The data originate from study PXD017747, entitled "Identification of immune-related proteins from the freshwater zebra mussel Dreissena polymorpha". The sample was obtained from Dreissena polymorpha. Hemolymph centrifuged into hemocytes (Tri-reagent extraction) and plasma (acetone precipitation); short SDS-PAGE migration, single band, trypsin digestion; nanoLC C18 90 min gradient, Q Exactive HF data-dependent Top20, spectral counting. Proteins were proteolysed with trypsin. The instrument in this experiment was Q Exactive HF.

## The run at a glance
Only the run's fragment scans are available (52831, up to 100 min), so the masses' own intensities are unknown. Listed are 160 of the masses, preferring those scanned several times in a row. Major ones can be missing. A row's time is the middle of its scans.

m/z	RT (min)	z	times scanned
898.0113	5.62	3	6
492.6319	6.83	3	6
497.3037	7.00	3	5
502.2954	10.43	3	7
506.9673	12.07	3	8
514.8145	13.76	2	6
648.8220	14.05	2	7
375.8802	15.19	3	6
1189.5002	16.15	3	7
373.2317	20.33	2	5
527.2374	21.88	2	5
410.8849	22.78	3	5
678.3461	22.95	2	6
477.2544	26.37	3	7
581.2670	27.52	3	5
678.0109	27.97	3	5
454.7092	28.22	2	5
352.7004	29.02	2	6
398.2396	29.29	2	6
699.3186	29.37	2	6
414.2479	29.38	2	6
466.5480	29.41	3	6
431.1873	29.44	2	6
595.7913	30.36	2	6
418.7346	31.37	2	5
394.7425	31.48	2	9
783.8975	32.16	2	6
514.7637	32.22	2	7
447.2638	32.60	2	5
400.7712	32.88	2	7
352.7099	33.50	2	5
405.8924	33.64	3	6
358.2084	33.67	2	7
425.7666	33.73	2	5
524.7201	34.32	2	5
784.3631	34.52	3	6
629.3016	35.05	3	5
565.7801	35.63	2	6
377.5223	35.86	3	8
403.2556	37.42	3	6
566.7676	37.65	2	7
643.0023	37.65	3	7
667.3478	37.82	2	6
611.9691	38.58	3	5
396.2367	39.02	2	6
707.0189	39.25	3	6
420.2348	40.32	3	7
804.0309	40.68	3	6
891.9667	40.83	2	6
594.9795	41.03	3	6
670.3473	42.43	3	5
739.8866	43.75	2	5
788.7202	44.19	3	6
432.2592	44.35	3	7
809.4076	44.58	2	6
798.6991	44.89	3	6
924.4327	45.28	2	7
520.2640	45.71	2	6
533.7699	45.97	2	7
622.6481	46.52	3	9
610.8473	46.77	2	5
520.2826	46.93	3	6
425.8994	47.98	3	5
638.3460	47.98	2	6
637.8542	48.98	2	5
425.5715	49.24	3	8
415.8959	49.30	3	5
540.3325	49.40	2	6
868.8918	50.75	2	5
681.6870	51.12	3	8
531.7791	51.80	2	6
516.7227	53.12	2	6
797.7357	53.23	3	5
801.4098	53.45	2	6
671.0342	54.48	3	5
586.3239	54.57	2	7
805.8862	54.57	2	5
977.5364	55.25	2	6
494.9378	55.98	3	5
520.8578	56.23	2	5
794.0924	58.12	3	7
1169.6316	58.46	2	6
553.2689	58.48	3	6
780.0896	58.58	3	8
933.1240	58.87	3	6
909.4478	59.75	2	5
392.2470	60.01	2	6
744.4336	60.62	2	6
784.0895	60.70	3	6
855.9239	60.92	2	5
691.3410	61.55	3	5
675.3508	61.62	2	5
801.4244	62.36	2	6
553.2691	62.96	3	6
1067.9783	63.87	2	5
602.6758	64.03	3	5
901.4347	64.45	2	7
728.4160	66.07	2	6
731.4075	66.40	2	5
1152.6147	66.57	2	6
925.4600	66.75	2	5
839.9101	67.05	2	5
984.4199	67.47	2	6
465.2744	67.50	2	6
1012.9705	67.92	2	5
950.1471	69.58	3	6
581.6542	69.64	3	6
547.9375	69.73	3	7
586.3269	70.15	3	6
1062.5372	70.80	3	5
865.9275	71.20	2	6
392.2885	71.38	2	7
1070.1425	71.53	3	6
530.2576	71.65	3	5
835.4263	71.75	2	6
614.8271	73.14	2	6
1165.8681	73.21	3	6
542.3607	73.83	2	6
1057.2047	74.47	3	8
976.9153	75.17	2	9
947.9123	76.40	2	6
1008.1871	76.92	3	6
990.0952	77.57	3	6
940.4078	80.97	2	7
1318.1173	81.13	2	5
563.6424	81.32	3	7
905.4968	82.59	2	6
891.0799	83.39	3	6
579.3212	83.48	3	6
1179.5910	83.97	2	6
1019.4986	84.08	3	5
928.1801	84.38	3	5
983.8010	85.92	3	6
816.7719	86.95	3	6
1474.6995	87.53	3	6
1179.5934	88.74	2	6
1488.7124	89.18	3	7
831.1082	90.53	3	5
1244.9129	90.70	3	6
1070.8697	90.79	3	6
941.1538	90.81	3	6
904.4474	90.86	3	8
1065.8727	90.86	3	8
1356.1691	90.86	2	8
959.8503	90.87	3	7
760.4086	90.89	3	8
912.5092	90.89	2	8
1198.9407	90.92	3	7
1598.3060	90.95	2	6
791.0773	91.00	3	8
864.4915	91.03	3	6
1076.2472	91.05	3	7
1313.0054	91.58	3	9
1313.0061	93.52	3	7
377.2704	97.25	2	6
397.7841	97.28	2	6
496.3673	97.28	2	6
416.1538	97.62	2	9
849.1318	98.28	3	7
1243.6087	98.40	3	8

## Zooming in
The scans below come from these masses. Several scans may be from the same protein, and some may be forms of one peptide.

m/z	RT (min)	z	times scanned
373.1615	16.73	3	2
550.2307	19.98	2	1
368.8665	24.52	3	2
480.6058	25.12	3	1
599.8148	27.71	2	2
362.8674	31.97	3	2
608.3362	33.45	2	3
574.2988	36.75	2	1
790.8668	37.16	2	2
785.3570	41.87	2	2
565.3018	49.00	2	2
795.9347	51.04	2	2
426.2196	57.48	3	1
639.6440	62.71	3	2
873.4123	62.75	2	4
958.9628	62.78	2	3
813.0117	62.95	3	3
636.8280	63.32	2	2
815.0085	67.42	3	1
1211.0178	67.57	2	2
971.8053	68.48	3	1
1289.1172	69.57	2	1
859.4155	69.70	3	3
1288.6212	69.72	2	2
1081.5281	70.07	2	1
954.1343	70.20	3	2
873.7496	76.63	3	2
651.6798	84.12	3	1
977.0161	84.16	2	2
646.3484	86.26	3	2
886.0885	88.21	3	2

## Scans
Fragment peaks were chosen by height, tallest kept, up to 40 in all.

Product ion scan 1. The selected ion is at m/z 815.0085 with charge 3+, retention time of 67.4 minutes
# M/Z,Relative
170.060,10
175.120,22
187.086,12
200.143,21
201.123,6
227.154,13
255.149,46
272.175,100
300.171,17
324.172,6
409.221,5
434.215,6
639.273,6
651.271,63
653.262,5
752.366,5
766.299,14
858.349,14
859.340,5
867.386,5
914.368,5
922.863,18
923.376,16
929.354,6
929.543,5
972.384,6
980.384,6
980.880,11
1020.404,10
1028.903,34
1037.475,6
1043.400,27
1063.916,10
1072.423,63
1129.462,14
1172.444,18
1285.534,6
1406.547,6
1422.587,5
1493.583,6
Top hit: WISPDEAAEHLENYDGC[Carbamidomethyl]MAGR, carrying a sodium ion in place of a proton (+21.982 Da) at an undetermined site
Conf.: strong
Competing matches: none close
Assignments: {"175.120": "y1", "434.215": "y4", "651.271": "y6", "766.299": "y7", "929.354": "y8", "1043.400": "y9", "1172.444": "y10", "1285.534": "y11", "1422.587": "y12", "858.349": "y15 2+", "922.863": "y16 2+", "980.384": "y17 2+", "1028.903": "y18 2+", "1072.423": "y19 2+", "300.171": "b2", "914.368": "y16-NH3 2+", "1020.404": "y18-NH3 2+", "1063.916": "y19-NH3 2+", "272.175": "a2", "201.123": "IS internal", "980.880": "y17 2+ 13C"}

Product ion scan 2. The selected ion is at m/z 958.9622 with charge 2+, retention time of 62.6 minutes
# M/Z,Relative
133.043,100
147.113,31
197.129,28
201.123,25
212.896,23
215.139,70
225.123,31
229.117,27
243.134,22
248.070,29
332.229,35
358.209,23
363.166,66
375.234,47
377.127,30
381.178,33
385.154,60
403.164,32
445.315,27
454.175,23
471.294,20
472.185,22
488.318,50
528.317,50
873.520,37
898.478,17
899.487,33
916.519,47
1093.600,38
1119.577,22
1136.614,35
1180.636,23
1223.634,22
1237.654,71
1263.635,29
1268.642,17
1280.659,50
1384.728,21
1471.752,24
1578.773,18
Top hit: EIC[Carbamidomethyl]SFGSGYGGNSILGK[Carbamyl]K
Conf.: moderate
Competing matches: EIC[Carbamidomethyl]SFGSGYGGNSLLGK[Carbamyl]K - very weak
Assignments, assuming the first: {"147.113": "y1", "375.234": "y3", "488.318": "y4", "916.519": "y9", "1136.614": "y11", "1223.634": "y12", "1280.659": "y13", "243.134": "b2", "403.164": "b3", "358.209": "y3-NH3", "471.294": "y4-NH3", "899.487": "y9-NH3", "1119.577": "y11-NH3", "1263.635": "y13-NH3", "225.123": "b2-H2O", "385.154": "b3-H2O", "472.185": "b4-H2O", "215.139": "a2", "201.123": "SI internal", "248.070": "C[Carbamidomethyl]S internal", "133.043": "imm(C(cam))"}

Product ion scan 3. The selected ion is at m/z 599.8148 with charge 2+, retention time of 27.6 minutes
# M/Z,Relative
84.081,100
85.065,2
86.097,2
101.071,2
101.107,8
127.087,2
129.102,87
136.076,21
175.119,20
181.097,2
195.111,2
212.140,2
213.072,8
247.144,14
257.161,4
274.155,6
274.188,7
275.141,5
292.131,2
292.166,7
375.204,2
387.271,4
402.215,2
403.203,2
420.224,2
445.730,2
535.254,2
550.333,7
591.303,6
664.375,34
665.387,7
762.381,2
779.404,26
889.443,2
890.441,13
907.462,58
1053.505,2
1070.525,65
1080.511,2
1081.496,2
Top hit: KYQDNYIVR
Conf.: very strong
Competing matches: none close
Assignments: {"175.119": "y1", "274.188": "y2", "387.271": "y3", "550.333": "y4", "664.375": "y5", "779.404": "y6", "907.462": "y7", "1070.525": "y8", "292.166": "b2", "420.224": "b3", "535.254": "b4", "257.161": "y2-NH3", "762.381": "y6-NH3", "890.441": "y7-NH3", "1053.505": "y8-NH3", "274.155": "b2-H2O", "275.141": "b2-NH3", "402.215": "b3-H2O", "101.107": "a1", "591.303": "precursor-NH3 2+", "292.131": "YQ internal", "84.081": "imm(K-NH3)", "86.097": "imm(L/I)", "101.071": "imm(Q)", "136.076": "imm(Y)"}

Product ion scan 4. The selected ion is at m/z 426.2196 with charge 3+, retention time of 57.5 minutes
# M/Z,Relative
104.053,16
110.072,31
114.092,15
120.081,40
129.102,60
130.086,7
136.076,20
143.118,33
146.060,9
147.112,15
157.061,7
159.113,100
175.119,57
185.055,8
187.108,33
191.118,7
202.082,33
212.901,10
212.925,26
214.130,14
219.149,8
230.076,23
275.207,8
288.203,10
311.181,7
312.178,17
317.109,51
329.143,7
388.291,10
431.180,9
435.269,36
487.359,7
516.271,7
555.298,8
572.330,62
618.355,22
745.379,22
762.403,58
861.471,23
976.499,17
Top hit: VSNDVW[Trp->Kynurenin]HFLR
Conf.: strong
Competing matches: none close
Assignments: {"175.119": "y1", "288.203": "y2", "435.269": "y3", "572.330": "y4", "762.403": "y5", "861.471": "y6", "976.499": "y7", "187.108": "b2", "555.298": "y4-NH3", "745.379": "y5-NH3", "159.113": "a2", "202.082": "SN internal", "230.076": "ND internal", "317.109": "SND internal", "329.143": "NDV internal", "110.072": "imm(H)", "120.081": "imm(F)"}

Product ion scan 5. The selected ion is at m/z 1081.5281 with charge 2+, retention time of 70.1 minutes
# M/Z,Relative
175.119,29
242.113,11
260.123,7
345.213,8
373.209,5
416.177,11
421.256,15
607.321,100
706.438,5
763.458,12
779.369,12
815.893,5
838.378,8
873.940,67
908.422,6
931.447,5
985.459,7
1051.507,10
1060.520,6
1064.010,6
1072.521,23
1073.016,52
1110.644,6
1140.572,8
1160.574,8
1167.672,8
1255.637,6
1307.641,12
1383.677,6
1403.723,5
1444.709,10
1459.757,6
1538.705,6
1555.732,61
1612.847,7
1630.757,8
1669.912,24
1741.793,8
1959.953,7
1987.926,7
Top hit: VSNDVWHFLREGDGEFVR
Conf.: very strong
Competing matches: none close
Assignments: {"175.119": "y1", "421.256": "y3", "607.321": "y5", "779.369": "y7", "908.422": "y8", "873.940": "y14 2+", "931.447": "y15 2+", "416.177": "b4", "838.378": "b7", "985.459": "b8", "1383.677": "b11", "1555.732": "b13", "1741.793": "b15", "1987.926": "b17", "1160.574": "y10-NH3", "1307.641": "y11-NH3", "1444.709": "y12-NH3", "1630.757": "y13-NH3", "815.893": "y13-NH3 2+", "1538.705": "b13-NH3", "1072.521": "precursor-H2O 2+", "1073.016": "precursor-NH3 2+"}

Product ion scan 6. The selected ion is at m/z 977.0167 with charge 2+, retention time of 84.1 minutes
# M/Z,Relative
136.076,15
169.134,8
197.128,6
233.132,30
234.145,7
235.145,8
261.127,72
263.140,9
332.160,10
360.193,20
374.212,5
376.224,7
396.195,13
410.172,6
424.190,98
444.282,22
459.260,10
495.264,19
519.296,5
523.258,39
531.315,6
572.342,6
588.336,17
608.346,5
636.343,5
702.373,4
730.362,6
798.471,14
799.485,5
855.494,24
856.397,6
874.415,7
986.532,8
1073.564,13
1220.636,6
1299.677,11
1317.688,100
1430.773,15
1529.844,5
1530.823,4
Top hit: M[Oxidation]LYVIPFSMGPIGSPLSK
Conf.: very strong
Competing matches: none close
Assignments: {"234.145": "y2", "444.282": "y4", "531.315": "y5", "588.336": "y6", "798.471": "y8", "855.494": "y9", "986.532": "y10", "1073.564": "y11", "1220.636": "y12", "1317.688": "y13", "1430.773": "y14", "1529.844": "y15", "261.127": "b2", "424.190": "b3", "523.258": "b4", "636.343": "b5", "1299.677": "y13-H2O", "197.128": "b2-CH4SO", "360.193": "b3-CH4SO", "459.260": "b4-CH4SO", "572.342": "b5-CH4SO", "233.132": "a2", "396.195": "a3", "495.264": "a4", "608.346": "a5", "235.145": "YV-CO internal", "263.140": "YV internal", "332.160": "PFS internal", "376.224": "LYV internal", "136.076": "imm(Y)"}

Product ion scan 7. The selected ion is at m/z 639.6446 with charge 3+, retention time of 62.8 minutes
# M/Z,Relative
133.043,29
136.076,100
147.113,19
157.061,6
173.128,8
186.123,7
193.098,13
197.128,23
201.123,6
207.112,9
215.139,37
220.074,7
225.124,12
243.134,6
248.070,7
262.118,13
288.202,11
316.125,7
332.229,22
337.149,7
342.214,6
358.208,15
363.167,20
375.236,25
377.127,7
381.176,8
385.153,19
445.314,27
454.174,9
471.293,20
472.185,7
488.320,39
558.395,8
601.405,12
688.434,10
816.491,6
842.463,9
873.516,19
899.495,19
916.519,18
Top hit: EIC[Carbamidomethyl]SFGSGYGGNSILGK[Carbamyl]K
Conf.: very weak
Competing matches: none close
Assignments: {"147.113": "y1", "375.236": "y3", "488.320": "y4", "601.405": "y5", "688.434": "y6", "916.519": "y9", "243.134": "b2", "358.208": "y3-NH3", "471.293": "y4-NH3", "899.495": "y9-NH3", "225.124": "b2-H2O", "385.153": "b3-H2O", "472.185": "b4-H2O", "215.139": "a2", "173.128": "SI-CO internal", "201.123": "SI internal", "220.074": "C[Carbamidomethyl]S-CO internal", "248.070": "C[Carbamidomethyl]S internal", "316.125": "GGNS internal", "342.214": "LGK[Carbamyl] internal", "133.043": "imm(C(cam))", "136.076": "imm(Y)"}

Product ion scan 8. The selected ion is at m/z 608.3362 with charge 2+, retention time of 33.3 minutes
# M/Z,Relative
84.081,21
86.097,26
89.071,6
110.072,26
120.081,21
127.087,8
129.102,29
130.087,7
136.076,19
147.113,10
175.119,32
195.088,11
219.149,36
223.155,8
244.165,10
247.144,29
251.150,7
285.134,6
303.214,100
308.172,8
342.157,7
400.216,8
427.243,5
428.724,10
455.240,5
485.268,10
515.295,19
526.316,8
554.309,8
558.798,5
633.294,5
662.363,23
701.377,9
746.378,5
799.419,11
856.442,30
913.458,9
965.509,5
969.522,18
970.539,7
Top hit: VFIGHFPDKR
Conf.: very strong
Competing matches: none close
Assignments: {"175.119": "y1", "303.214": "y2", "515.295": "y4", "662.363": "y5", "799.419": "y6", "400.216": "y6 2+", "856.442": "y7", "428.724": "y7 2+", "969.522": "y8", "485.268": "y8 2+", "558.798": "y9 2+", "247.144": "b2", "554.309": "b5", "701.377": "b6", "913.458": "b8", "219.149": "a2", "526.316": "a5", "195.088": "GH internal", "285.134": "HF internal", "308.172": "IGH internal", "342.157": "GHF internal", "455.240": "FIGH internal", "84.081": "imm(K-NH3)", "86.097": "imm(L/I)", "110.072": "imm(H)", "120.081": "imm(F)"}

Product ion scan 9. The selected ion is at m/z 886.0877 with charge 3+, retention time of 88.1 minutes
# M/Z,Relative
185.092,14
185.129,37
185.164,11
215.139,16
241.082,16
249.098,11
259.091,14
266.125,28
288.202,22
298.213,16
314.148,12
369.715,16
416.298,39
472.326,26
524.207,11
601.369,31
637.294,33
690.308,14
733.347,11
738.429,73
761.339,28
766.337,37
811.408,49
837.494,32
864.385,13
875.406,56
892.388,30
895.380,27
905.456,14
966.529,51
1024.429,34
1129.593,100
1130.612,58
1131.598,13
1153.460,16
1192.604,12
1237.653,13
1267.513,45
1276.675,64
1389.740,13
Top hit: HQEEIEEEENLFYEVHEVVVR
Conf.: very strong
Competing matches: none close
Assignments: {"472.326": "y4", "601.369": "y5", "738.429": "y6", "369.715": "y6 2+", "837.494": "y7", "966.529": "y8", "1129.593": "y9", "1276.675": "y10", "1389.740": "y11", "266.125": "b2", "524.207": "b4", "637.294": "b5", "766.337": "b6", "895.380": "b7", "1024.429": "b8", "1153.460": "b9", "1267.513": "b10", "249.098": "b2-NH3", "241.082": "EE-H2O internal", "259.091": "EE internal", "298.213": "VVV internal"}

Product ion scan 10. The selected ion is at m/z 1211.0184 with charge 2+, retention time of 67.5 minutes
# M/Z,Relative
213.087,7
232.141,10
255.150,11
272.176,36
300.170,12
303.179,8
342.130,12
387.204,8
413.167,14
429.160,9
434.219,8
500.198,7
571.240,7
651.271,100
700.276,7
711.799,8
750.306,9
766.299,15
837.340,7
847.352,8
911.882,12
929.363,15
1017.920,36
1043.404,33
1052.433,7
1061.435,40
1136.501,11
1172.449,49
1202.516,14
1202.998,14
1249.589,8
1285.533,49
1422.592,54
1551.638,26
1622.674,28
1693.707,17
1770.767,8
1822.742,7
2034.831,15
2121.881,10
Compared with scan 1, this peptide measures about 21.98 Da lighter. Recurring here: that scan's y4, y6, y7, y8, y9, y10, y11 and y12. Moved by the same mass, divided by the ion's charge: scan 1's y15 2+ to 847.352, y16 2+ to 911.882, y18 2+ to 1017.920, y19 2+ to 1061.435.
Top hit: WISPDEAAEHLENYDGC[Carbamidomethyl]MAGR
Conf.: very strong
Competing matches: none close
Assignments: {"232.141": "y2", "303.179": "y3", "434.219": "y4", "651.271": "y6", "766.299": "y7", "929.363": "y8", "1043.404": "y9", "1172.449": "y10", "1285.533": "y11", "1422.592": "y12", "711.799": "y12 2+", "1551.638": "y13", "1622.674": "y14", "1693.707": "y15", "847.352": "y15 2+", "1822.742": "y16", "911.882": "y16 2+", "2034.831": "y18", "1017.920": "y18 2+", "2121.881": "y19", "1061.435": "y19 2+", "300.170": "b2", "387.204": "b3", "1136.501": "b10", "1249.589": "b11", "1770.767": "b15", "1052.433": "y19-H2O 2+", "272.176": "a2", "213.087": "PD internal", "342.130": "PDE internal", "413.167": "PDEA internal", "429.160": "SPDE internal"}

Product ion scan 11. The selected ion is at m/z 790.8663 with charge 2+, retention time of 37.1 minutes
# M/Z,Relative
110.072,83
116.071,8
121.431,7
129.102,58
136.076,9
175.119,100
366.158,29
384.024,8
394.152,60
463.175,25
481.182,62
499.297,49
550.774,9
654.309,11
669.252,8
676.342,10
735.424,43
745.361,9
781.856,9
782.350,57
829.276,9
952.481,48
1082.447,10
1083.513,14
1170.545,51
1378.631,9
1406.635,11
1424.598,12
Top hit: C[Pyro-carbamidomethyl]LHSMGC[Carbamidomethyl]PRPVQR
Conf.: moderate
Competing matches: none close
Assignments: {"175.119": "y1", "499.297": "y4", "550.774": "y9 2+", "394.152": "b3", "481.182": "b4", "669.252": "b6", "829.276": "b7", "735.424": "y6-NH3", "952.481": "y8-NH3", "1083.513": "y9-NH3", "1170.545": "y10-NH3", "654.309": "y11-NH3 2+", "463.175": "b4-H2O", "366.158": "a3", "781.856": "precursor-H2O 2+", "782.350": "precursor-NH3 2+", "110.072": "imm(H)"}

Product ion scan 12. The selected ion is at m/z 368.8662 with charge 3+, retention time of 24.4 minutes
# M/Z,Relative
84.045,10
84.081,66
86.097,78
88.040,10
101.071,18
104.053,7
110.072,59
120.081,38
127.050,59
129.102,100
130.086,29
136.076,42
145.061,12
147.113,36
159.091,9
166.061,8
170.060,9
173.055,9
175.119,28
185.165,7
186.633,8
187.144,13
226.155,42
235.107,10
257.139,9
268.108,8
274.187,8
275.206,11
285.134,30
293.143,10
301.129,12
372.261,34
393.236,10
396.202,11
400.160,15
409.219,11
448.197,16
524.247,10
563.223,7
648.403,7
Top hit: GDFHYLPKK
Conf.: very strong
Competing matches: none close
Assignments: {"147.113": "y1", "275.206": "y2", "372.261": "y3", "186.633": "y3 2+", "648.403": "y5", "393.236": "y6 2+", "173.055": "b2", "129.102": "y1-H2O", "130.086": "y1-NH3", "145.061": "a2", "226.155": "PK internal", "257.139": "FH-CO internal", "285.134": "FH internal", "301.129": "HY internal", "400.160": "DFH internal", "448.197": "FHY internal", "563.223": "DFHY internal", "84.081": "imm(K-NH3)", "86.097": "imm(L/I)", "88.040": "imm(D)", "110.072": "imm(H)", "120.081": "imm(F)", "136.076": "imm(Y)"}

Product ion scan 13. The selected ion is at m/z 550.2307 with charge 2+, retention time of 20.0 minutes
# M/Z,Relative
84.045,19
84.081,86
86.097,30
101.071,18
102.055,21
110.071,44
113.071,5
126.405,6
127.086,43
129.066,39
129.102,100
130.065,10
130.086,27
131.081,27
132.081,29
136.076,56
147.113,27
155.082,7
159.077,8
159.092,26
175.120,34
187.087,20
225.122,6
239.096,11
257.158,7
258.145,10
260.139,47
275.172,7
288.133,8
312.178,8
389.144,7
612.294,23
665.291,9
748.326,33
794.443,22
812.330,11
Top hit: TWM[Oxidation]C[Carbamidomethyl]TEQK
Conf.: very strong
Competing matches: none close
Assignments: {"147.113": "y1", "275.172": "y2", "665.291": "y5", "812.330": "y6", "288.133": "b2", "129.102": "y1-H2O", "130.086": "y1-NH3", "257.158": "y2-H2O", "258.145": "y2-NH3", "748.326": "y6-CH4SO", "260.139": "a2", "84.045": "imm(E-H2O)", "84.081": "imm(K-NH3)", "101.071": "imm(Q)", "102.055": "imm(E)", "159.092": "imm(W)"}

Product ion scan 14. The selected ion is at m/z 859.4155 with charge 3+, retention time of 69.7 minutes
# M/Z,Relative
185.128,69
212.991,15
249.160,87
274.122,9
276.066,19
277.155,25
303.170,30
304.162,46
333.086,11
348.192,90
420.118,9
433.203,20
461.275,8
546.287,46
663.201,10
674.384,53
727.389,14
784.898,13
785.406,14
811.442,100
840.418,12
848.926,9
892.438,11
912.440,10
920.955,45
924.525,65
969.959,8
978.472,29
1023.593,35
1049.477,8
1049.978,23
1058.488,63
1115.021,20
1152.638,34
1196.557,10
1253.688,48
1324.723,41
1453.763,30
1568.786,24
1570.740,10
Top hit: AIYIC[Carbamidomethyl]DGSQDEATEVIHKLEER
Conf.: very strong
Competing matches: none close
Assignments: {"304.162": "y2", "433.203": "y3", "546.287": "y4", "674.384": "y5", "811.442": "y6", "924.525": "y7", "1023.593": "y8", "1152.638": "y9", "1253.688": "y10", "1324.723": "y11", "1453.763": "y12", "727.389": "y12 2+", "1568.786": "y13", "784.898": "y13 2+", "848.926": "y14 2+", "892.438": "y15 2+", "920.955": "y16 2+", "978.472": "y17 2+", "1058.488": "y18 2+", "1115.021": "y19 2+", "1196.557": "y20 2+", "185.128": "b2", "348.192": "b3", "461.275": "b4", "840.418": "y14-NH3 2+", "912.440": "y16-NH3 2+", "969.959": "y17-NH3 2+", "1049.477": "y18-H2O 2+", "1049.978": "y18-NH3 2+", "249.160": "IY-CO internal", "274.122": "IC[Carbamidomethyl] internal", "276.066": "C[Carbamidomethyl]D internal", "277.155": "IY internal", "333.086": "C[Carbamidomethyl]DG internal", "420.118": "C[Carbamidomethyl]DGS internal", "785.406": "y13 2+ 13C"}

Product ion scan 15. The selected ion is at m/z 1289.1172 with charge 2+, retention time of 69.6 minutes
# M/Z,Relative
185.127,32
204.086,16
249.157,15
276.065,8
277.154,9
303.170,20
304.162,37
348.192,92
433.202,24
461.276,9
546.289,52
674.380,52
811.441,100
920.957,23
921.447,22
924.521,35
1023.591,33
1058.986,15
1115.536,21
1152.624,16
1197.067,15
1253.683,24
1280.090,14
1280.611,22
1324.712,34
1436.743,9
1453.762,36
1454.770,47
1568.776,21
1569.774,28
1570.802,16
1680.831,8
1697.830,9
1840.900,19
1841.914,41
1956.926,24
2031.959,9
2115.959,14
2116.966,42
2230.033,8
Relative to scan 14, this peptide measures about 1.00 Da heavier. The peaks in common include that scan's y6, y7, y8, y9, y10, y11, y12 and y13. Moved by the same mass, divided by the ion's charge: that scan's y16 2+ to 921.447, y18 2+ to 1058.986, y19 2+ to 1115.536, y20 2+ to 1197.067.
Top hit: AIYIC[Carbamidomethyl]DGSQ[Deamidated]DEATEVIHKLEER
Conf.: strong
Competing matches: none close
Assignments: {"304.162": "y2", "433.202": "y3", "546.289": "y4", "674.380": "y5", "811.441": "y6", "924.521": "y7", "1023.591": "y8", "1152.624": "y9", "1253.683": "y10", "1324.712": "y11", "1453.762": "y12", "1568.776": "y13", "1697.830": "y14", "1841.914": "y16", "921.447": "y16 2+", "1956.926": "y17", "2116.966": "y18", "1058.986": "y18 2+", "2230.033": "y19", "1115.536": "y19 2+", "1197.067": "y20 2+", "185.127": "b2", "348.192": "b3", "461.276": "b4", "2031.959": "b18", "1436.743": "y12-NH3", "1680.831": "y14-NH3", "1280.090": "precursor-H2O 2+", "1280.611": "precursor-NH3 2+", "249.157": "IY-CO internal", "276.065": "C[Carbamidomethyl]D internal", "277.154": "IY internal", "1454.770": "y12 13C", "1569.774": "y13 13C"}

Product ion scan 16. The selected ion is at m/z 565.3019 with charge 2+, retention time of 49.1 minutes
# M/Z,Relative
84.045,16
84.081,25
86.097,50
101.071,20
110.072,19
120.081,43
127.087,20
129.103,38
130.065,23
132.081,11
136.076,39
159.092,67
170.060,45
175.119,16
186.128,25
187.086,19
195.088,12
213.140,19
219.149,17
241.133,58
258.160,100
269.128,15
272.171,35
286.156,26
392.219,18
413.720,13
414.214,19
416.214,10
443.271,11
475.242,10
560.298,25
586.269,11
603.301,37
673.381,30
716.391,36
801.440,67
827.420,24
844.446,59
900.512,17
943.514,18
Top hit: WVQIC[Carbamidomethyl]K[Carbamyl]PR
Conf.: strong
Competing matches: none close
Assignments: {"175.119": "y1", "272.171": "y2", "443.271": "y3", "603.301": "y4", "716.391": "y5", "844.446": "y6", "943.514": "y7", "286.156": "b2", "414.214": "b3", "827.420": "y6-NH3", "258.160": "a2", "84.045": "imm(Q-NH3)", "86.097": "imm(L/I)", "101.071": "imm(Q)", "159.092": "imm(W)"}

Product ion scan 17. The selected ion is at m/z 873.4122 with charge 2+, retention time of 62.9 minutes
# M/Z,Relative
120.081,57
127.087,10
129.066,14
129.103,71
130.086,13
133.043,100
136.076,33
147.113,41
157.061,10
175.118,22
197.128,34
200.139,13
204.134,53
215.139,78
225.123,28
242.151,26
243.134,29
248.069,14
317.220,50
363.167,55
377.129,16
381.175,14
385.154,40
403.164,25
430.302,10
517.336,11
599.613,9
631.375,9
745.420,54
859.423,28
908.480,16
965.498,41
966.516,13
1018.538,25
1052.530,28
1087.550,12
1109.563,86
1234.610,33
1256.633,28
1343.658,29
Top hit: EIC[Carbamidomethyl]SFGSGYGGNSILGK
Conf.: moderate
Competing matches: EIC[Carbamidomethyl]SFGSGYGGNSLLGK - very weak
Assignments, assuming the first: {"147.113": "y1", "204.134": "y2", "317.220": "y3", "430.302": "y4", "517.336": "y5", "631.375": "y6", "745.420": "y8", "908.480": "y9", "965.498": "y10", "1052.530": "y11", "1109.563": "y12", "1256.633": "y13", "1343.658": "y14", "243.134": "b2", "403.164": "b3", "129.103": "y1-H2O", "130.086": "y1-NH3", "225.123": "b2-H2O", "385.154": "b3-H2O", "215.139": "a2", "248.069": "C[Carbamidomethyl]S internal", "120.081": "imm(F)", "133.043": "imm(C(cam))", "136.076": "imm(Y)"}

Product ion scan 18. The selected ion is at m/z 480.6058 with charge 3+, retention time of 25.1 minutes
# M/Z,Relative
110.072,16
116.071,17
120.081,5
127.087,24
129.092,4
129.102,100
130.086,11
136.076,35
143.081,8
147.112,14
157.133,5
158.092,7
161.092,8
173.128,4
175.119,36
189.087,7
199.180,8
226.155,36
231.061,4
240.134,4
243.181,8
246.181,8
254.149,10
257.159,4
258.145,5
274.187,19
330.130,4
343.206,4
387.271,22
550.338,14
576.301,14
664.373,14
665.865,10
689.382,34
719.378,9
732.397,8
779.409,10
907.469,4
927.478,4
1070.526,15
Against scan 3, the neutral mass is about 241.18 Da heavier. Shared peaks include scan 3's y1, y2, y3, y4, y5, y6, y7 and y8.
Top hit: LKKYQDNYIVR
Conf.: very strong
Competing matches: none close
Assignments: {"175.119": "y1", "274.187": "y2", "387.271": "y3", "550.338": "y4", "664.373": "y5", "779.409": "y6", "907.469": "y7", "1070.526": "y8", "158.092": "y1-NH3", "257.159": "y2-NH3", "136.076": "imm(Y)"}

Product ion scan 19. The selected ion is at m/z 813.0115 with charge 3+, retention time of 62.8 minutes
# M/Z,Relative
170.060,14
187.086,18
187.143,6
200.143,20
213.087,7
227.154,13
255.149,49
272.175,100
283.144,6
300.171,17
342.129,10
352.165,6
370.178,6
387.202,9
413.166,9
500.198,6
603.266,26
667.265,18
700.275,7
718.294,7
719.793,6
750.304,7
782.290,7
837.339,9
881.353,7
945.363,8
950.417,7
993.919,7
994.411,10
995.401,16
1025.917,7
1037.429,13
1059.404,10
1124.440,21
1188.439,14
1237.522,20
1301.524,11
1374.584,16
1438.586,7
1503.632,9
Compared with scan 10, the neutral mass is about 15.99 Da heavier. Recurring here: that scan's b2 and b3. Shifted by that mass: that scan's y6 to 667.265, y7 to 782.290, y8 to 945.363, y9 to 1059.404, y10 to 1188.439.
Top hit: WISPDEAAEHLENYDGC[Carbamidomethyl]M[Oxidation]AGR
Conf.: very strong
Competing matches: none close
Assignments: {"667.265": "y6", "782.290": "y7", "945.363": "y8", "1059.404": "y9", "1188.439": "y10", "1301.524": "y11", "1438.586": "y12", "719.793": "y12 2+", "1025.917": "y18 2+", "300.171": "b2", "387.202": "b3", "994.411": "b17 2+", "603.266": "y6-CH4SO", "718.294": "y7-CH4SO", "881.353": "y8-CH4SO", "995.401": "y9-CH4SO", "1124.440": "y10-CH4SO", "1237.522": "y11-CH4SO", "1374.584": "y12-CH4SO", "1503.632": "y13-CH4SO", "993.919": "y18-CH4SO 2+", "272.175": "a2", "342.129": "PDE internal", "413.166": "PDEA internal"}

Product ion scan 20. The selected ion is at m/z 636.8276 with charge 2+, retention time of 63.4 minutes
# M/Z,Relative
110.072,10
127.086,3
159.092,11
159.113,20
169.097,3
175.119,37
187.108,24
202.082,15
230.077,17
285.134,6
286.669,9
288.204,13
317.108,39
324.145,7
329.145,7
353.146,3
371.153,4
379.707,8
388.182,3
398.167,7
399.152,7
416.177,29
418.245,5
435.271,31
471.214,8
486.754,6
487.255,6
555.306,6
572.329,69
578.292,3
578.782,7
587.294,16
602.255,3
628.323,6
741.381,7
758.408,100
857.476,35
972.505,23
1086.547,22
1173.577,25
Against scan 4, the neutral mass is about 4.00 Da lighter. Recurring here: that scan's b2, y1, y2, y3 and y4. Moved by the same mass: scan 4's y5 to 758.408, y6 to 857.476, y7 to 972.505.
Top hit: VSNDVWHFLR
Conf.: very strong
Competing matches: none close
Assignments: {"175.119": "y1", "288.204": "y2", "435.271": "y3", "572.329": "y4", "758.408": "y5", "379.707": "y5 2+", "857.476": "y6", "972.505": "y7", "486.754": "y7 2+", "1086.547": "y8", "1173.577": "y9", "587.294": "y9 2+", "187.108": "b2", "416.177": "b4", "418.245": "y3-NH3", "555.306": "y4-NH3", "741.381": "y5-NH3", "578.292": "y9-H2O 2+", "578.782": "y9-NH3 2+", "169.097": "b2-H2O", "398.167": "b4-H2O", "399.152": "b4-NH3", "159.113": "a2", "388.182": "a4", "202.082": "SN internal", "230.077": "ND internal", "285.134": "HF internal", "317.108": "SND internal", "324.145": "WH internal", "329.145": "NDV internal", "471.214": "WHF internal", "110.072": "imm(H)", "159.092": "imm(W)", "487.255": "y7 2+ 13C"}

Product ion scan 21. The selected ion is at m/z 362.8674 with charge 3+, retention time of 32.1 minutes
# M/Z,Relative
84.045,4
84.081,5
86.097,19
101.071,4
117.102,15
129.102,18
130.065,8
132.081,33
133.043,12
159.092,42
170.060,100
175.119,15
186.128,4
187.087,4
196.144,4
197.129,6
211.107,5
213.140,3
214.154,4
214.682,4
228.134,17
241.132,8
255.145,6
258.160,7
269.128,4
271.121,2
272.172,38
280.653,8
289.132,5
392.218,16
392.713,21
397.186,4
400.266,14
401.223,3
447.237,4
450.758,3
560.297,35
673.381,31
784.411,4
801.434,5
Relative to scan 16, this peptide measures about 43.01 Da lighter. Shared peaks include that scan's y1 and y2. Moved by the same mass: scan 16's y3 to 400.266, y4 to 560.297, y5 to 673.381, y6 to 801.434.
Top hit: WVQIC[Carbamidomethyl]KPR
Conf.: very strong
Competing matches: none close
Assignments: {"175.119": "y1", "272.172": "y2", "400.266": "y3", "560.297": "y4", "280.653": "y4 2+", "673.381": "y5", "801.434": "y6", "401.223": "y6 2+", "450.758": "y7 2+", "255.145": "y2-NH3", "784.411": "y6-NH3", "392.713": "y6-NH3 2+", "397.186": "b3-NH3", "258.160": "a2", "228.134": "VQ internal", "289.132": "C[Carbamidomethyl]K internal", "84.045": "imm(Q-NH3)", "84.081": "imm(K-NH3)", "86.097": "imm(L/I)", "101.071": "imm(Q)", "133.043": "imm(C(cam))", "159.092": "imm(W)"}

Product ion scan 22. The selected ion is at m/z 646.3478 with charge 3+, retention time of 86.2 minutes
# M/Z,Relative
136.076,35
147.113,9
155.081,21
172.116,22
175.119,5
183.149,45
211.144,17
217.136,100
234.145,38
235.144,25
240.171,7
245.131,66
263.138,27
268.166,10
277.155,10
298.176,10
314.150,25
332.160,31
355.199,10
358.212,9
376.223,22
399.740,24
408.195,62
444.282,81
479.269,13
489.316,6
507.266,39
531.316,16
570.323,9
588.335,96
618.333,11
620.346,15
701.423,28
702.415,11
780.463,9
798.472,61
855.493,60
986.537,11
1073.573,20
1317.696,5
Compared with scan 6, this peptide measures about 16.00 Da lighter. The peaks in common include scan 6's y4, y5, y6, y8, y9, y10, y11 and y13. Moved by the same mass: that scan's b2 to 245.131, b3 to 408.195, b4 to 507.266, b5 to 620.346.
Top hit: MLYVIPFSMGPIGSPLSK
Conf.: very strong
Competing matches: none close
Assignments: {"147.113": "y1", "234.145": "y2", "444.282": "y4", "531.316": "y5", "588.335": "y6", "701.423": "y7", "798.472": "y8", "399.740": "y8 2+", "855.493": "y9", "986.537": "y10", "1073.573": "y11", "1317.696": "y13", "245.131": "b2", "408.195": "b3", "507.266": "b4", "620.346": "b5", "570.323": "y6-H2O", "780.463": "y8-H2O", "217.136": "a2", "479.269": "a4", "155.081": "GP internal", "183.149": "IP-CO internal", "211.144": "IP internal", "235.144": "YV-CO internal", "263.138": "YV internal", "268.166": "GPI internal", "277.155": "LY internal", "298.176": "SPL internal", "314.150": "PFS-H2O internal", "332.160": "PFS internal", "355.199": "PIGS internal", "358.212": "IPF internal", "376.223": "LYV internal", "136.076": "imm(Y)"}

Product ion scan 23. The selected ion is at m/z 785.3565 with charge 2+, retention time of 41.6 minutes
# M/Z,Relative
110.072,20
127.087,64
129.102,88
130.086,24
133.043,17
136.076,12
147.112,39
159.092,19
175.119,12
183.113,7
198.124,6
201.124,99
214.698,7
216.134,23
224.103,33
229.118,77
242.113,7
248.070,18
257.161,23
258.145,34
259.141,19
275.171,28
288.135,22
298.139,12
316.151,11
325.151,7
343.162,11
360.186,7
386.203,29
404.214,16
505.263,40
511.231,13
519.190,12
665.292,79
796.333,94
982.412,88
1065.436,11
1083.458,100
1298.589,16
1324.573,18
Compared with scan 13, this peptide measures about 470.25 Da heavier. Shared peaks include that scan's y1, y2 and y5.
Top hit: VESK[Carbamyl]TWMC[Carbamidomethyl]TEQK
Conf.: strong
Competing matches: none close
Assignments: {"147.112": "y1", "275.171": "y2", "404.214": "y3", "505.263": "y4", "665.292": "y5", "796.333": "y6", "982.412": "y7", "1083.458": "y8", "229.118": "b2", "316.151": "b3", "129.102": "y1-H2O", "130.086": "y1-NH3", "257.161": "y2-H2O", "258.145": "y2-NH3", "386.203": "y3-H2O", "1324.573": "y10-NH3", "298.139": "b3-H2O", "201.124": "a2", "259.141": "SK[Carbamyl] internal", "288.135": "TW internal", "360.186": "SK[Carbamyl]T internal", "519.190": "C[Carbamidomethyl]TEQ internal", "133.043": "imm(C(cam))", "159.092": "imm(W)"}

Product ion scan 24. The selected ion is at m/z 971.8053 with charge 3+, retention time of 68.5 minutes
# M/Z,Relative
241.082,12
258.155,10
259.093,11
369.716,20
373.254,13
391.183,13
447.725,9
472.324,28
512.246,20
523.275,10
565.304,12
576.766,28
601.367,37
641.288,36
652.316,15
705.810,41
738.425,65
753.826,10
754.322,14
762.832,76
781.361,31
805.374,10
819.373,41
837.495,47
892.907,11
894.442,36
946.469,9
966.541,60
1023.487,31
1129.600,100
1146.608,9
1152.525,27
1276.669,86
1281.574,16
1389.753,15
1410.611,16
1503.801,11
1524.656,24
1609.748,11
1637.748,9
Compared with scan 9, the neutral mass is about 257.15 Da heavier. Shared peaks include scan 9's y5, y6, y6 2+, y7, y8, y9, y10 and y11. Moved by the same mass: scan 9's b2 to 523.275 (b4 here), b4 to 781.361 (b6 here), b5 to 894.442 (b7 here), b6 to 1023.487 (b8 here), b7 to 1152.525 (b9 here).
Top hit: TRHQEEIEEEENLFYEVHEVVVR
Conf.: very strong
Competing matches: none close
Assignments: {"373.254": "y3", "472.324": "y4", "601.367": "y5", "738.425": "y6", "369.716": "y6 2+", "837.495": "y7", "966.541": "y8", "1129.600": "y9", "565.304": "y9 2+", "1276.669": "y10", "1389.753": "y11", "1503.801": "y12", "258.155": "b2", "523.275": "b4", "652.316": "b5", "781.361": "b6", "391.183": "b6 2+", "894.442": "b7", "447.725": "b7 2+", "1023.487": "b8", "512.246": "b8 2+", "1152.525": "b9", "576.766": "b9 2+", "1281.574": "b10", "641.288": "b10 2+", "1410.611": "b11", "705.810": "b11 2+", "1524.656": "b12", "762.832": "b12 2+", "1637.748": "b13", "819.373": "b13 2+", "892.907": "b14 2+", "753.826": "b12-H2O 2+", "754.322": "b12-NH3 2+", "1609.748": "a13", "241.082": "EE-H2O internal", "259.093": "EE internal"}

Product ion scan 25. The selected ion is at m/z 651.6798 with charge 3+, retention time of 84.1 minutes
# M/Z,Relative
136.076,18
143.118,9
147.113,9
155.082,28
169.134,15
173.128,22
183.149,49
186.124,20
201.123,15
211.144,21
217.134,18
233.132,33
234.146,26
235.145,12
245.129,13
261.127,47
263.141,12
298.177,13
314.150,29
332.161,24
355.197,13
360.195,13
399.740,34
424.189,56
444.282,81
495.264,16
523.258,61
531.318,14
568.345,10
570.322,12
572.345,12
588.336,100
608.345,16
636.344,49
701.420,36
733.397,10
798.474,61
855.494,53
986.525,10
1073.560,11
The same neutral mass as scan 6, in a different charge state and at about the same time. The peaks in common include that scan's b5, y2, y4, y5, y6, y8, y9 and y11.
Top hit: M[Oxidation]LYVIPFSMGPIGSPLSK
Conf.: very strong
Competing matches: none close
Assignments: {"147.113": "y1", "234.146": "y2", "444.282": "y4", "531.318": "y5", "588.336": "y6", "701.420": "y7", "798.474": "y8", "399.740": "y8 2+", "855.494": "y9", "1073.560": "y11", "261.127": "b2", "424.189": "b3", "523.258": "b4", "636.344": "b5", "733.397": "b6", "570.322": "y6-H2O", "360.195": "b3-CH4SO", "572.345": "b5-CH4SO", "233.132": "a2", "495.264": "a4", "608.345": "a5", "155.082": "GP internal", "173.128": "LS-CO internal", "183.149": "IP-CO internal", "201.123": "LS internal", "211.144": "IP internal", "217.134": "PF-CO internal", "235.145": "YV-CO internal", "245.129": "PF internal", "263.141": "YV internal", "298.177": "SPL internal", "314.150": "PFS-H2O internal", "332.161": "PFS internal", "355.197": "PIGS internal", "136.076": "imm(Y)"}

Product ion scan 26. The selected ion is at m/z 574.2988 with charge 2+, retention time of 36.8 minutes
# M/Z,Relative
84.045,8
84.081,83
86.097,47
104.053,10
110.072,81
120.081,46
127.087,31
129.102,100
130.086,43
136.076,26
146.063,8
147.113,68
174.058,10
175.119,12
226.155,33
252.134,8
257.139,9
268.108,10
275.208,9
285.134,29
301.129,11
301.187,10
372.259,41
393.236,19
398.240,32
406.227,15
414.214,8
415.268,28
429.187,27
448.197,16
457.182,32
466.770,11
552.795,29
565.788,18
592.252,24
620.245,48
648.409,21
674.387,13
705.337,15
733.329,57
Top hit: GDFHYLPK[Carbamyl]K
Conf.: moderate
Competing matches: [Carbamyl]-GDFHYLPKK - very weak
Assignments, assuming the first: {"147.113": "y1", "415.268": "y3", "457.182": "b4", "620.245": "b5", "733.329": "b6", "129.102": "y1-H2O", "130.086": "y1-NH3", "301.187": "y2-NH3", "398.240": "y3-NH3", "674.387": "y5-NH3", "406.227": "y6-NH3 2+", "429.187": "a4", "592.252": "a5", "705.337": "a6", "565.788": "precursor-NH3 2+", "257.139": "FH-CO internal", "285.134": "FH internal", "301.129": "HY internal", "414.214": "HYL internal", "448.197": "FHY internal", "84.081": "imm(K-NH3)", "86.097": "imm(L/I)", "110.072": "imm(H)", "120.081": "imm(F)", "136.076": "imm(Y)"}

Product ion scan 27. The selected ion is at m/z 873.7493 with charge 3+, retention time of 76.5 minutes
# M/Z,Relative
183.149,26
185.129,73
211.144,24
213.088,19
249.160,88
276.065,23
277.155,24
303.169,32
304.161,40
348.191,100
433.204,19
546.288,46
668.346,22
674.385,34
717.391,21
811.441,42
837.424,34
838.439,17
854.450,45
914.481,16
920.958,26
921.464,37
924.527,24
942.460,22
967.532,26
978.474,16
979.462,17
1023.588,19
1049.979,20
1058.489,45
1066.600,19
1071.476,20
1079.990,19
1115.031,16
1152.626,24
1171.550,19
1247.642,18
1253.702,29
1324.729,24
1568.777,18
Top hit: no reliable match

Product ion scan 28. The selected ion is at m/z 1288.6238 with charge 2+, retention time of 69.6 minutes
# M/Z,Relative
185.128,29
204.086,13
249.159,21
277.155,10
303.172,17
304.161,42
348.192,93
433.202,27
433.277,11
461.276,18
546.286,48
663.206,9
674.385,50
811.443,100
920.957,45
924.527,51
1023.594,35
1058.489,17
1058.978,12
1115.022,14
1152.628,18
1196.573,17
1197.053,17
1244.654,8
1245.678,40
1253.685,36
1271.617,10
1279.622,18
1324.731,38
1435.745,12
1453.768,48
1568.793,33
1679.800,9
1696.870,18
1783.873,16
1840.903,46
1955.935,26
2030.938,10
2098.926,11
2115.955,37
The same neutral mass as scan 14, at another charge and at about the same time. Recurring here: scan 14's y10, y11, y12, y13, y16 2+, y18 2+, y19 2+ and y20 2+.
Top hit: AIYIC[Carbamidomethyl]DGSQDEATEVIHKLEER
Conf.: very strong
Competing matches: none close
Assignments: {"304.161": "y2", "433.202": "y3", "546.286": "y4", "674.385": "y5", "811.443": "y6", "924.527": "y7", "1023.594": "y8", "1152.628": "y9", "1253.685": "y10", "1324.731": "y11", "1453.768": "y12", "1568.793": "y13", "1696.870": "y14", "1783.873": "y15", "1840.903": "y16", "920.957": "y16 2+", "1955.935": "y17", "2115.955": "y18", "1058.489": "y18 2+", "1115.022": "y19 2+", "1196.573": "y20 2+", "185.128": "b2", "348.192": "b3", "461.276": "b4", "2030.938": "b18", "1435.745": "y12-H2O", "1679.800": "y14-NH3", "2098.926": "y18-NH3", "433.277": "a4", "1279.622": "precursor-H2O 2+", "249.159": "IY-CO internal", "277.155": "IY internal"}

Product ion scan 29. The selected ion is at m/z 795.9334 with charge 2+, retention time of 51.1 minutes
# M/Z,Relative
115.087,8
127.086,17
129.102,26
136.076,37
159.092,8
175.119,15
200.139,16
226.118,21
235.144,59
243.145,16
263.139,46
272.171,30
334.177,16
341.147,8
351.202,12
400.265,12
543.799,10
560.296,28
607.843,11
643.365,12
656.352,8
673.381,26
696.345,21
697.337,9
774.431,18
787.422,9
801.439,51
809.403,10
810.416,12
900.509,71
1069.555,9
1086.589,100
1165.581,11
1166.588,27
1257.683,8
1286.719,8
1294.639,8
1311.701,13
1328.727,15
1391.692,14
Against scan 21, this peptide measures about 504.27 Da heavier. Recurring here: scan 21's y1, y2, y3, y4, y5 and y6.
Top hit: YVAK[Carbamyl]WVQIC[Carbamidomethyl]KPR
Conf.: strong
Competing matches: none close
Assignments: {"175.119": "y1", "272.171": "y2", "400.265": "y3", "560.296": "y4", "673.381": "y5", "801.439": "y6", "900.509": "y7", "1086.589": "y8", "543.799": "y8 2+", "1257.683": "y9", "1328.727": "y10", "263.139": "b2", "334.177": "b3", "656.352": "y5-NH3", "1069.555": "y8-NH3", "1311.701": "y10-NH3", "235.144": "a2", "787.422": "precursor-NH3 2+", "243.145": "AK[Carbamyl] internal", "136.076": "imm(Y)", "159.092": "imm(W)"}

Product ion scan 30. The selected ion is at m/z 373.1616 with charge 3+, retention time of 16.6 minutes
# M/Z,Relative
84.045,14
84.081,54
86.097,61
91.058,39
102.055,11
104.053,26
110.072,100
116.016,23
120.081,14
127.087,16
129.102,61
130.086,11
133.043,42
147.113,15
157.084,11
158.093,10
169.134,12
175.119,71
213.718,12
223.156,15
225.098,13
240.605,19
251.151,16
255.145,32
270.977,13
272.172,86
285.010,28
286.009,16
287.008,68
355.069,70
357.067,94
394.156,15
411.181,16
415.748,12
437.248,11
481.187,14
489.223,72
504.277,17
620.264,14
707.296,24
Top hit: C[Carbamidomethyl]LHSMGC[Carbamidomethyl]PR
Conf.: very strong
Competing matches: none close
Assignments: {"175.119": "y1", "272.172": "y2", "489.223": "y4", "620.264": "y5", "707.296": "y6", "411.181": "b3", "158.093": "y1-NH3", "255.145": "y2-NH3", "240.605": "b4-H2O 2+", "133.043": "a1", "223.156": "LH-CO internal", "225.098": "HS internal", "251.151": "LH internal", "86.097": "imm(L/I)", "104.053": "imm(M)", "110.072": "imm(H)"}

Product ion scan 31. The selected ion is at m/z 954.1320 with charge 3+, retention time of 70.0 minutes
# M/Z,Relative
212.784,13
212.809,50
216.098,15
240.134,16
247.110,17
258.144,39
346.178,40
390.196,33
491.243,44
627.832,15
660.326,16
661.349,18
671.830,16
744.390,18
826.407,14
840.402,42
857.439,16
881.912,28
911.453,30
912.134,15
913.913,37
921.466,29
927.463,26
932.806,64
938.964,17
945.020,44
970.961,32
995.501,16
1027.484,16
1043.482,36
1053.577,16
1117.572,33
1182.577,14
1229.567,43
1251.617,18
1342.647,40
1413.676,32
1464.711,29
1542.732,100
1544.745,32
Top hit: IAGC[Carbamidomethyl]IARDEGWLAEHM[Oxidation]LIM[Oxidation]GLTNEK
Conf.: very strong
Competing matches: none close
Assignments: {"390.196": "y3", "491.243": "y4", "661.349": "y6", "921.466": "y8", "1043.482": "b10", "1229.567": "b11", "1342.647": "b12", "671.830": "b12 2+", "1413.676": "b13", "1542.732": "b14", "840.402": "b15 2+", "913.913": "b16 2+", "258.144": "y2-H2O", "744.390": "y7-CH4SO", "216.098": "TN internal"}

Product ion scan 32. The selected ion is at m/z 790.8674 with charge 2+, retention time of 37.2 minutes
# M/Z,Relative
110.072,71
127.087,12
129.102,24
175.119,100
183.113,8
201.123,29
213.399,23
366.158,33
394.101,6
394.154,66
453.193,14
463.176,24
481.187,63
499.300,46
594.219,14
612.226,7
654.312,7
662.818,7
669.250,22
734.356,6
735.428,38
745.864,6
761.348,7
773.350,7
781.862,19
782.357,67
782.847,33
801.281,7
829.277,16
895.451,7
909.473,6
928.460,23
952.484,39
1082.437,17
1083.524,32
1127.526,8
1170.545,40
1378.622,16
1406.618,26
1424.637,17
Top hit: C[Pyro-carbamidomethyl]LHSMGC[Carbamidomethyl]PRPVQR
Conf.: moderate
Competing matches: none close
Assignments: {"175.119": "y1", "499.300": "y4", "662.818": "y11 2+", "394.154": "b3", "481.187": "b4", "612.226": "b5", "669.250": "b6", "829.277": "b7", "1082.437": "b9", "1406.618": "b12", "735.428": "y6-NH3", "895.451": "y7-NH3", "952.484": "y8-NH3", "1083.524": "y9-NH3", "1170.545": "y10-NH3", "654.312": "y11-NH3 2+", "463.176": "b4-H2O", "594.219": "b5-H2O", "366.158": "a3", "453.193": "a4", "801.281": "a7", "1378.622": "a12", "781.862": "precursor-H2O 2+", "782.357": "precursor-NH3 2+", "110.072": "imm(H)"}

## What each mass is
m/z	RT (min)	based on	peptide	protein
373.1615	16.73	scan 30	C[Carbamidomethyl]LHSMGC[Carbamidomethyl]PR	phosphoenolpyruvate carboxykinase (GTP) (A0A9D4E6I1)
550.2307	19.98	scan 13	TWM[Oxidation]C[Carbamidomethyl]TEQK	phosphoenolpyruvate carboxykinase (GTP) (A0A9D4E6I1)
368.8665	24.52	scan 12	GDFHYLPKK	phosphoenolpyruvate carboxykinase (GTP) (A0A9D4E6I1)
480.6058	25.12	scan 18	LKKYQDNYIVR	phosphoenolpyruvate carboxykinase (GTP) (A0A9D4E6I1)
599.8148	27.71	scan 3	KYQDNYIVR	phosphoenolpyruvate carboxykinase (GTP) (A0A9D4E6I1)
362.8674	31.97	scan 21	WVQIC[Carbamidomethyl]KPR	phosphoenolpyruvate carboxykinase (GTP) (A0A9D4E6I1)
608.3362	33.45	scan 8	VFIGHFPDKR	phosphoenolpyruvate carboxykinase (GTP) (A0A9D4E6I1)
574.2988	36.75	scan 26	GDFHYLPK[Carbamyl]K (site uncertain)	phosphoenolpyruvate carboxykinase (GTP) (A0A9D4E6I1)
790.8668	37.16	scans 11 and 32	C[Pyro-carbamidomethyl]LHSMGC[Carbamidomethyl]PRPVQR (uncertain)	phosphoenolpyruvate carboxykinase (GTP) (A0A9D4E6I1), if the peptide is right
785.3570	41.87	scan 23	VESK[Carbamyl]TWMC[Carbamidomethyl]TEQK	phosphoenolpyruvate carboxykinase (GTP) (A0A9D4E6I1)
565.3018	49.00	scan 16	WVQIC[Carbamidomethyl]K[Carbamyl]PR	phosphoenolpyruvate carboxykinase (GTP) (A0A9D4E6I1)
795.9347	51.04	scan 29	YVAK[Carbamyl]WVQIC[Carbamidomethyl]KPR	phosphoenolpyruvate carboxykinase (GTP) (A0A9D4E6I1)
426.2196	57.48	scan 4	VSNDVW[Trp->Kynurenin]HFLR	phosphoenolpyruvate carboxykinase (GTP) (A0A9D4E6I1)
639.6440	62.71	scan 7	EIC[Carbamidomethyl]SFGSGYGGNSILGK[Carbamyl]K (only a guess)	phosphoenolpyruvate carboxykinase (GTP) (A0A9D4E6I1), if the peptide is right
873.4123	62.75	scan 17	EIC[Carbamidomethyl]SFGSGYGGNSILGK (I or L uncertain)	phosphoenolpyruvate carboxykinase (GTP) (A0A9D4E6I1)
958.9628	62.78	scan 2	EIC[Carbamidomethyl]SFGSGYGGNSILGK[Carbamyl]K (I or L uncertain)	phosphoenolpyruvate carboxykinase (GTP) (A0A9D4E6I1)
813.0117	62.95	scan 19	WISPDEAAEHLENYDGC[Carbamidomethyl]M[Oxidation]AGR	phosphoenolpyruvate carboxykinase (GTP) (A0A9D4E6I1)
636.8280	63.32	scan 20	VSNDVWHFLR	phosphoenolpyruvate carboxykinase (GTP) (A0A9D4E6I1)
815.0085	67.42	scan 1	WISPDEAAEHLENYDGC[Carbamidomethyl]MAGR with a sodium ion in place of a proton (+21.982 Da); the site is not settled	phosphoenolpyruvate carboxykinase (GTP) (A0A9D4E6I1)
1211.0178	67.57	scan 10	WISPDEAAEHLENYDGC[Carbamidomethyl]MAGR	phosphoenolpyruvate carboxykinase (GTP) (A0A9D4E6I1)
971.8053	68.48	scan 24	TRHQEEIEEEENLFYEVHEVVVR	phosphoenolpyruvate carboxykinase (GTP) (A0A9D4E6I1)
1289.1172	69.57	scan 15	AIYIC[Carbamidomethyl]DGSQ[Deamidated]DEATEVIHKLEER	phosphoenolpyruvate carboxykinase (GTP) (A0A9D4E6I1)
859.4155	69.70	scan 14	AIYIC[Carbamidomethyl]DGSQDEATEVIHKLEER	phosphoenolpyruvate carboxykinase (GTP) (A0A9D4E6I1)
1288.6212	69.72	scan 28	AIYIC[Carbamidomethyl]DGSQDEATEVIHKLEER	phosphoenolpyruvate carboxykinase (GTP) (A0A9D4E6I1)
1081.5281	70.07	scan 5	VSNDVWHFLREGDGEFVR	phosphoenolpyruvate carboxykinase (GTP) (A0A9D4E6I1)
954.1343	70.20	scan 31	IAGC[Carbamidomethyl]IARDEGWLAEHM[Oxidation]LIM[Oxidation]GLTNEK	phosphoenolpyruvate carboxykinase (GTP) (A0A9D4E6I1)
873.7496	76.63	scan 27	unlabelled	-
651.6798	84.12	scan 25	M[Oxidation]LYVIPFSMGPIGSPLSK	phosphoenolpyruvate carboxykinase (GTP) (A0A9D4E6I1)
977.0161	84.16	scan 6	M[Oxidation]LYVIPFSMGPIGSPLSK	phosphoenolpyruvate carboxykinase (GTP) (A0A9D4E6I1)
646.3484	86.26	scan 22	MLYVIPFSMGPIGSPLSK	phosphoenolpyruvate carboxykinase (GTP) (A0A9D4E6I1)
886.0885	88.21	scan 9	HQEEIEEEENLFYEVHEVVVR	phosphoenolpyruvate carboxykinase (GTP) (A0A9D4E6I1)

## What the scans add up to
- Scans 1, 2, 3, 4, 5, 6, 8, 9, 10, 12, 13, 14, 15, 16, 17, 18, 19, 20, 21, 22, 23, 24, 25, 26, 28, 29, 30 and 31: 19 peptides of phosphoenolpyruvate carboxykinase (GTP) (DPMN_174514, A0A9D4E6I1). These scans cover residues 4-26, 36-44, 48-81, 87-97, 106-117, 135-173, 194-220, 237-264 and 270-294 of its 650 residues. Scans 7, 11 and 32 may belong here too.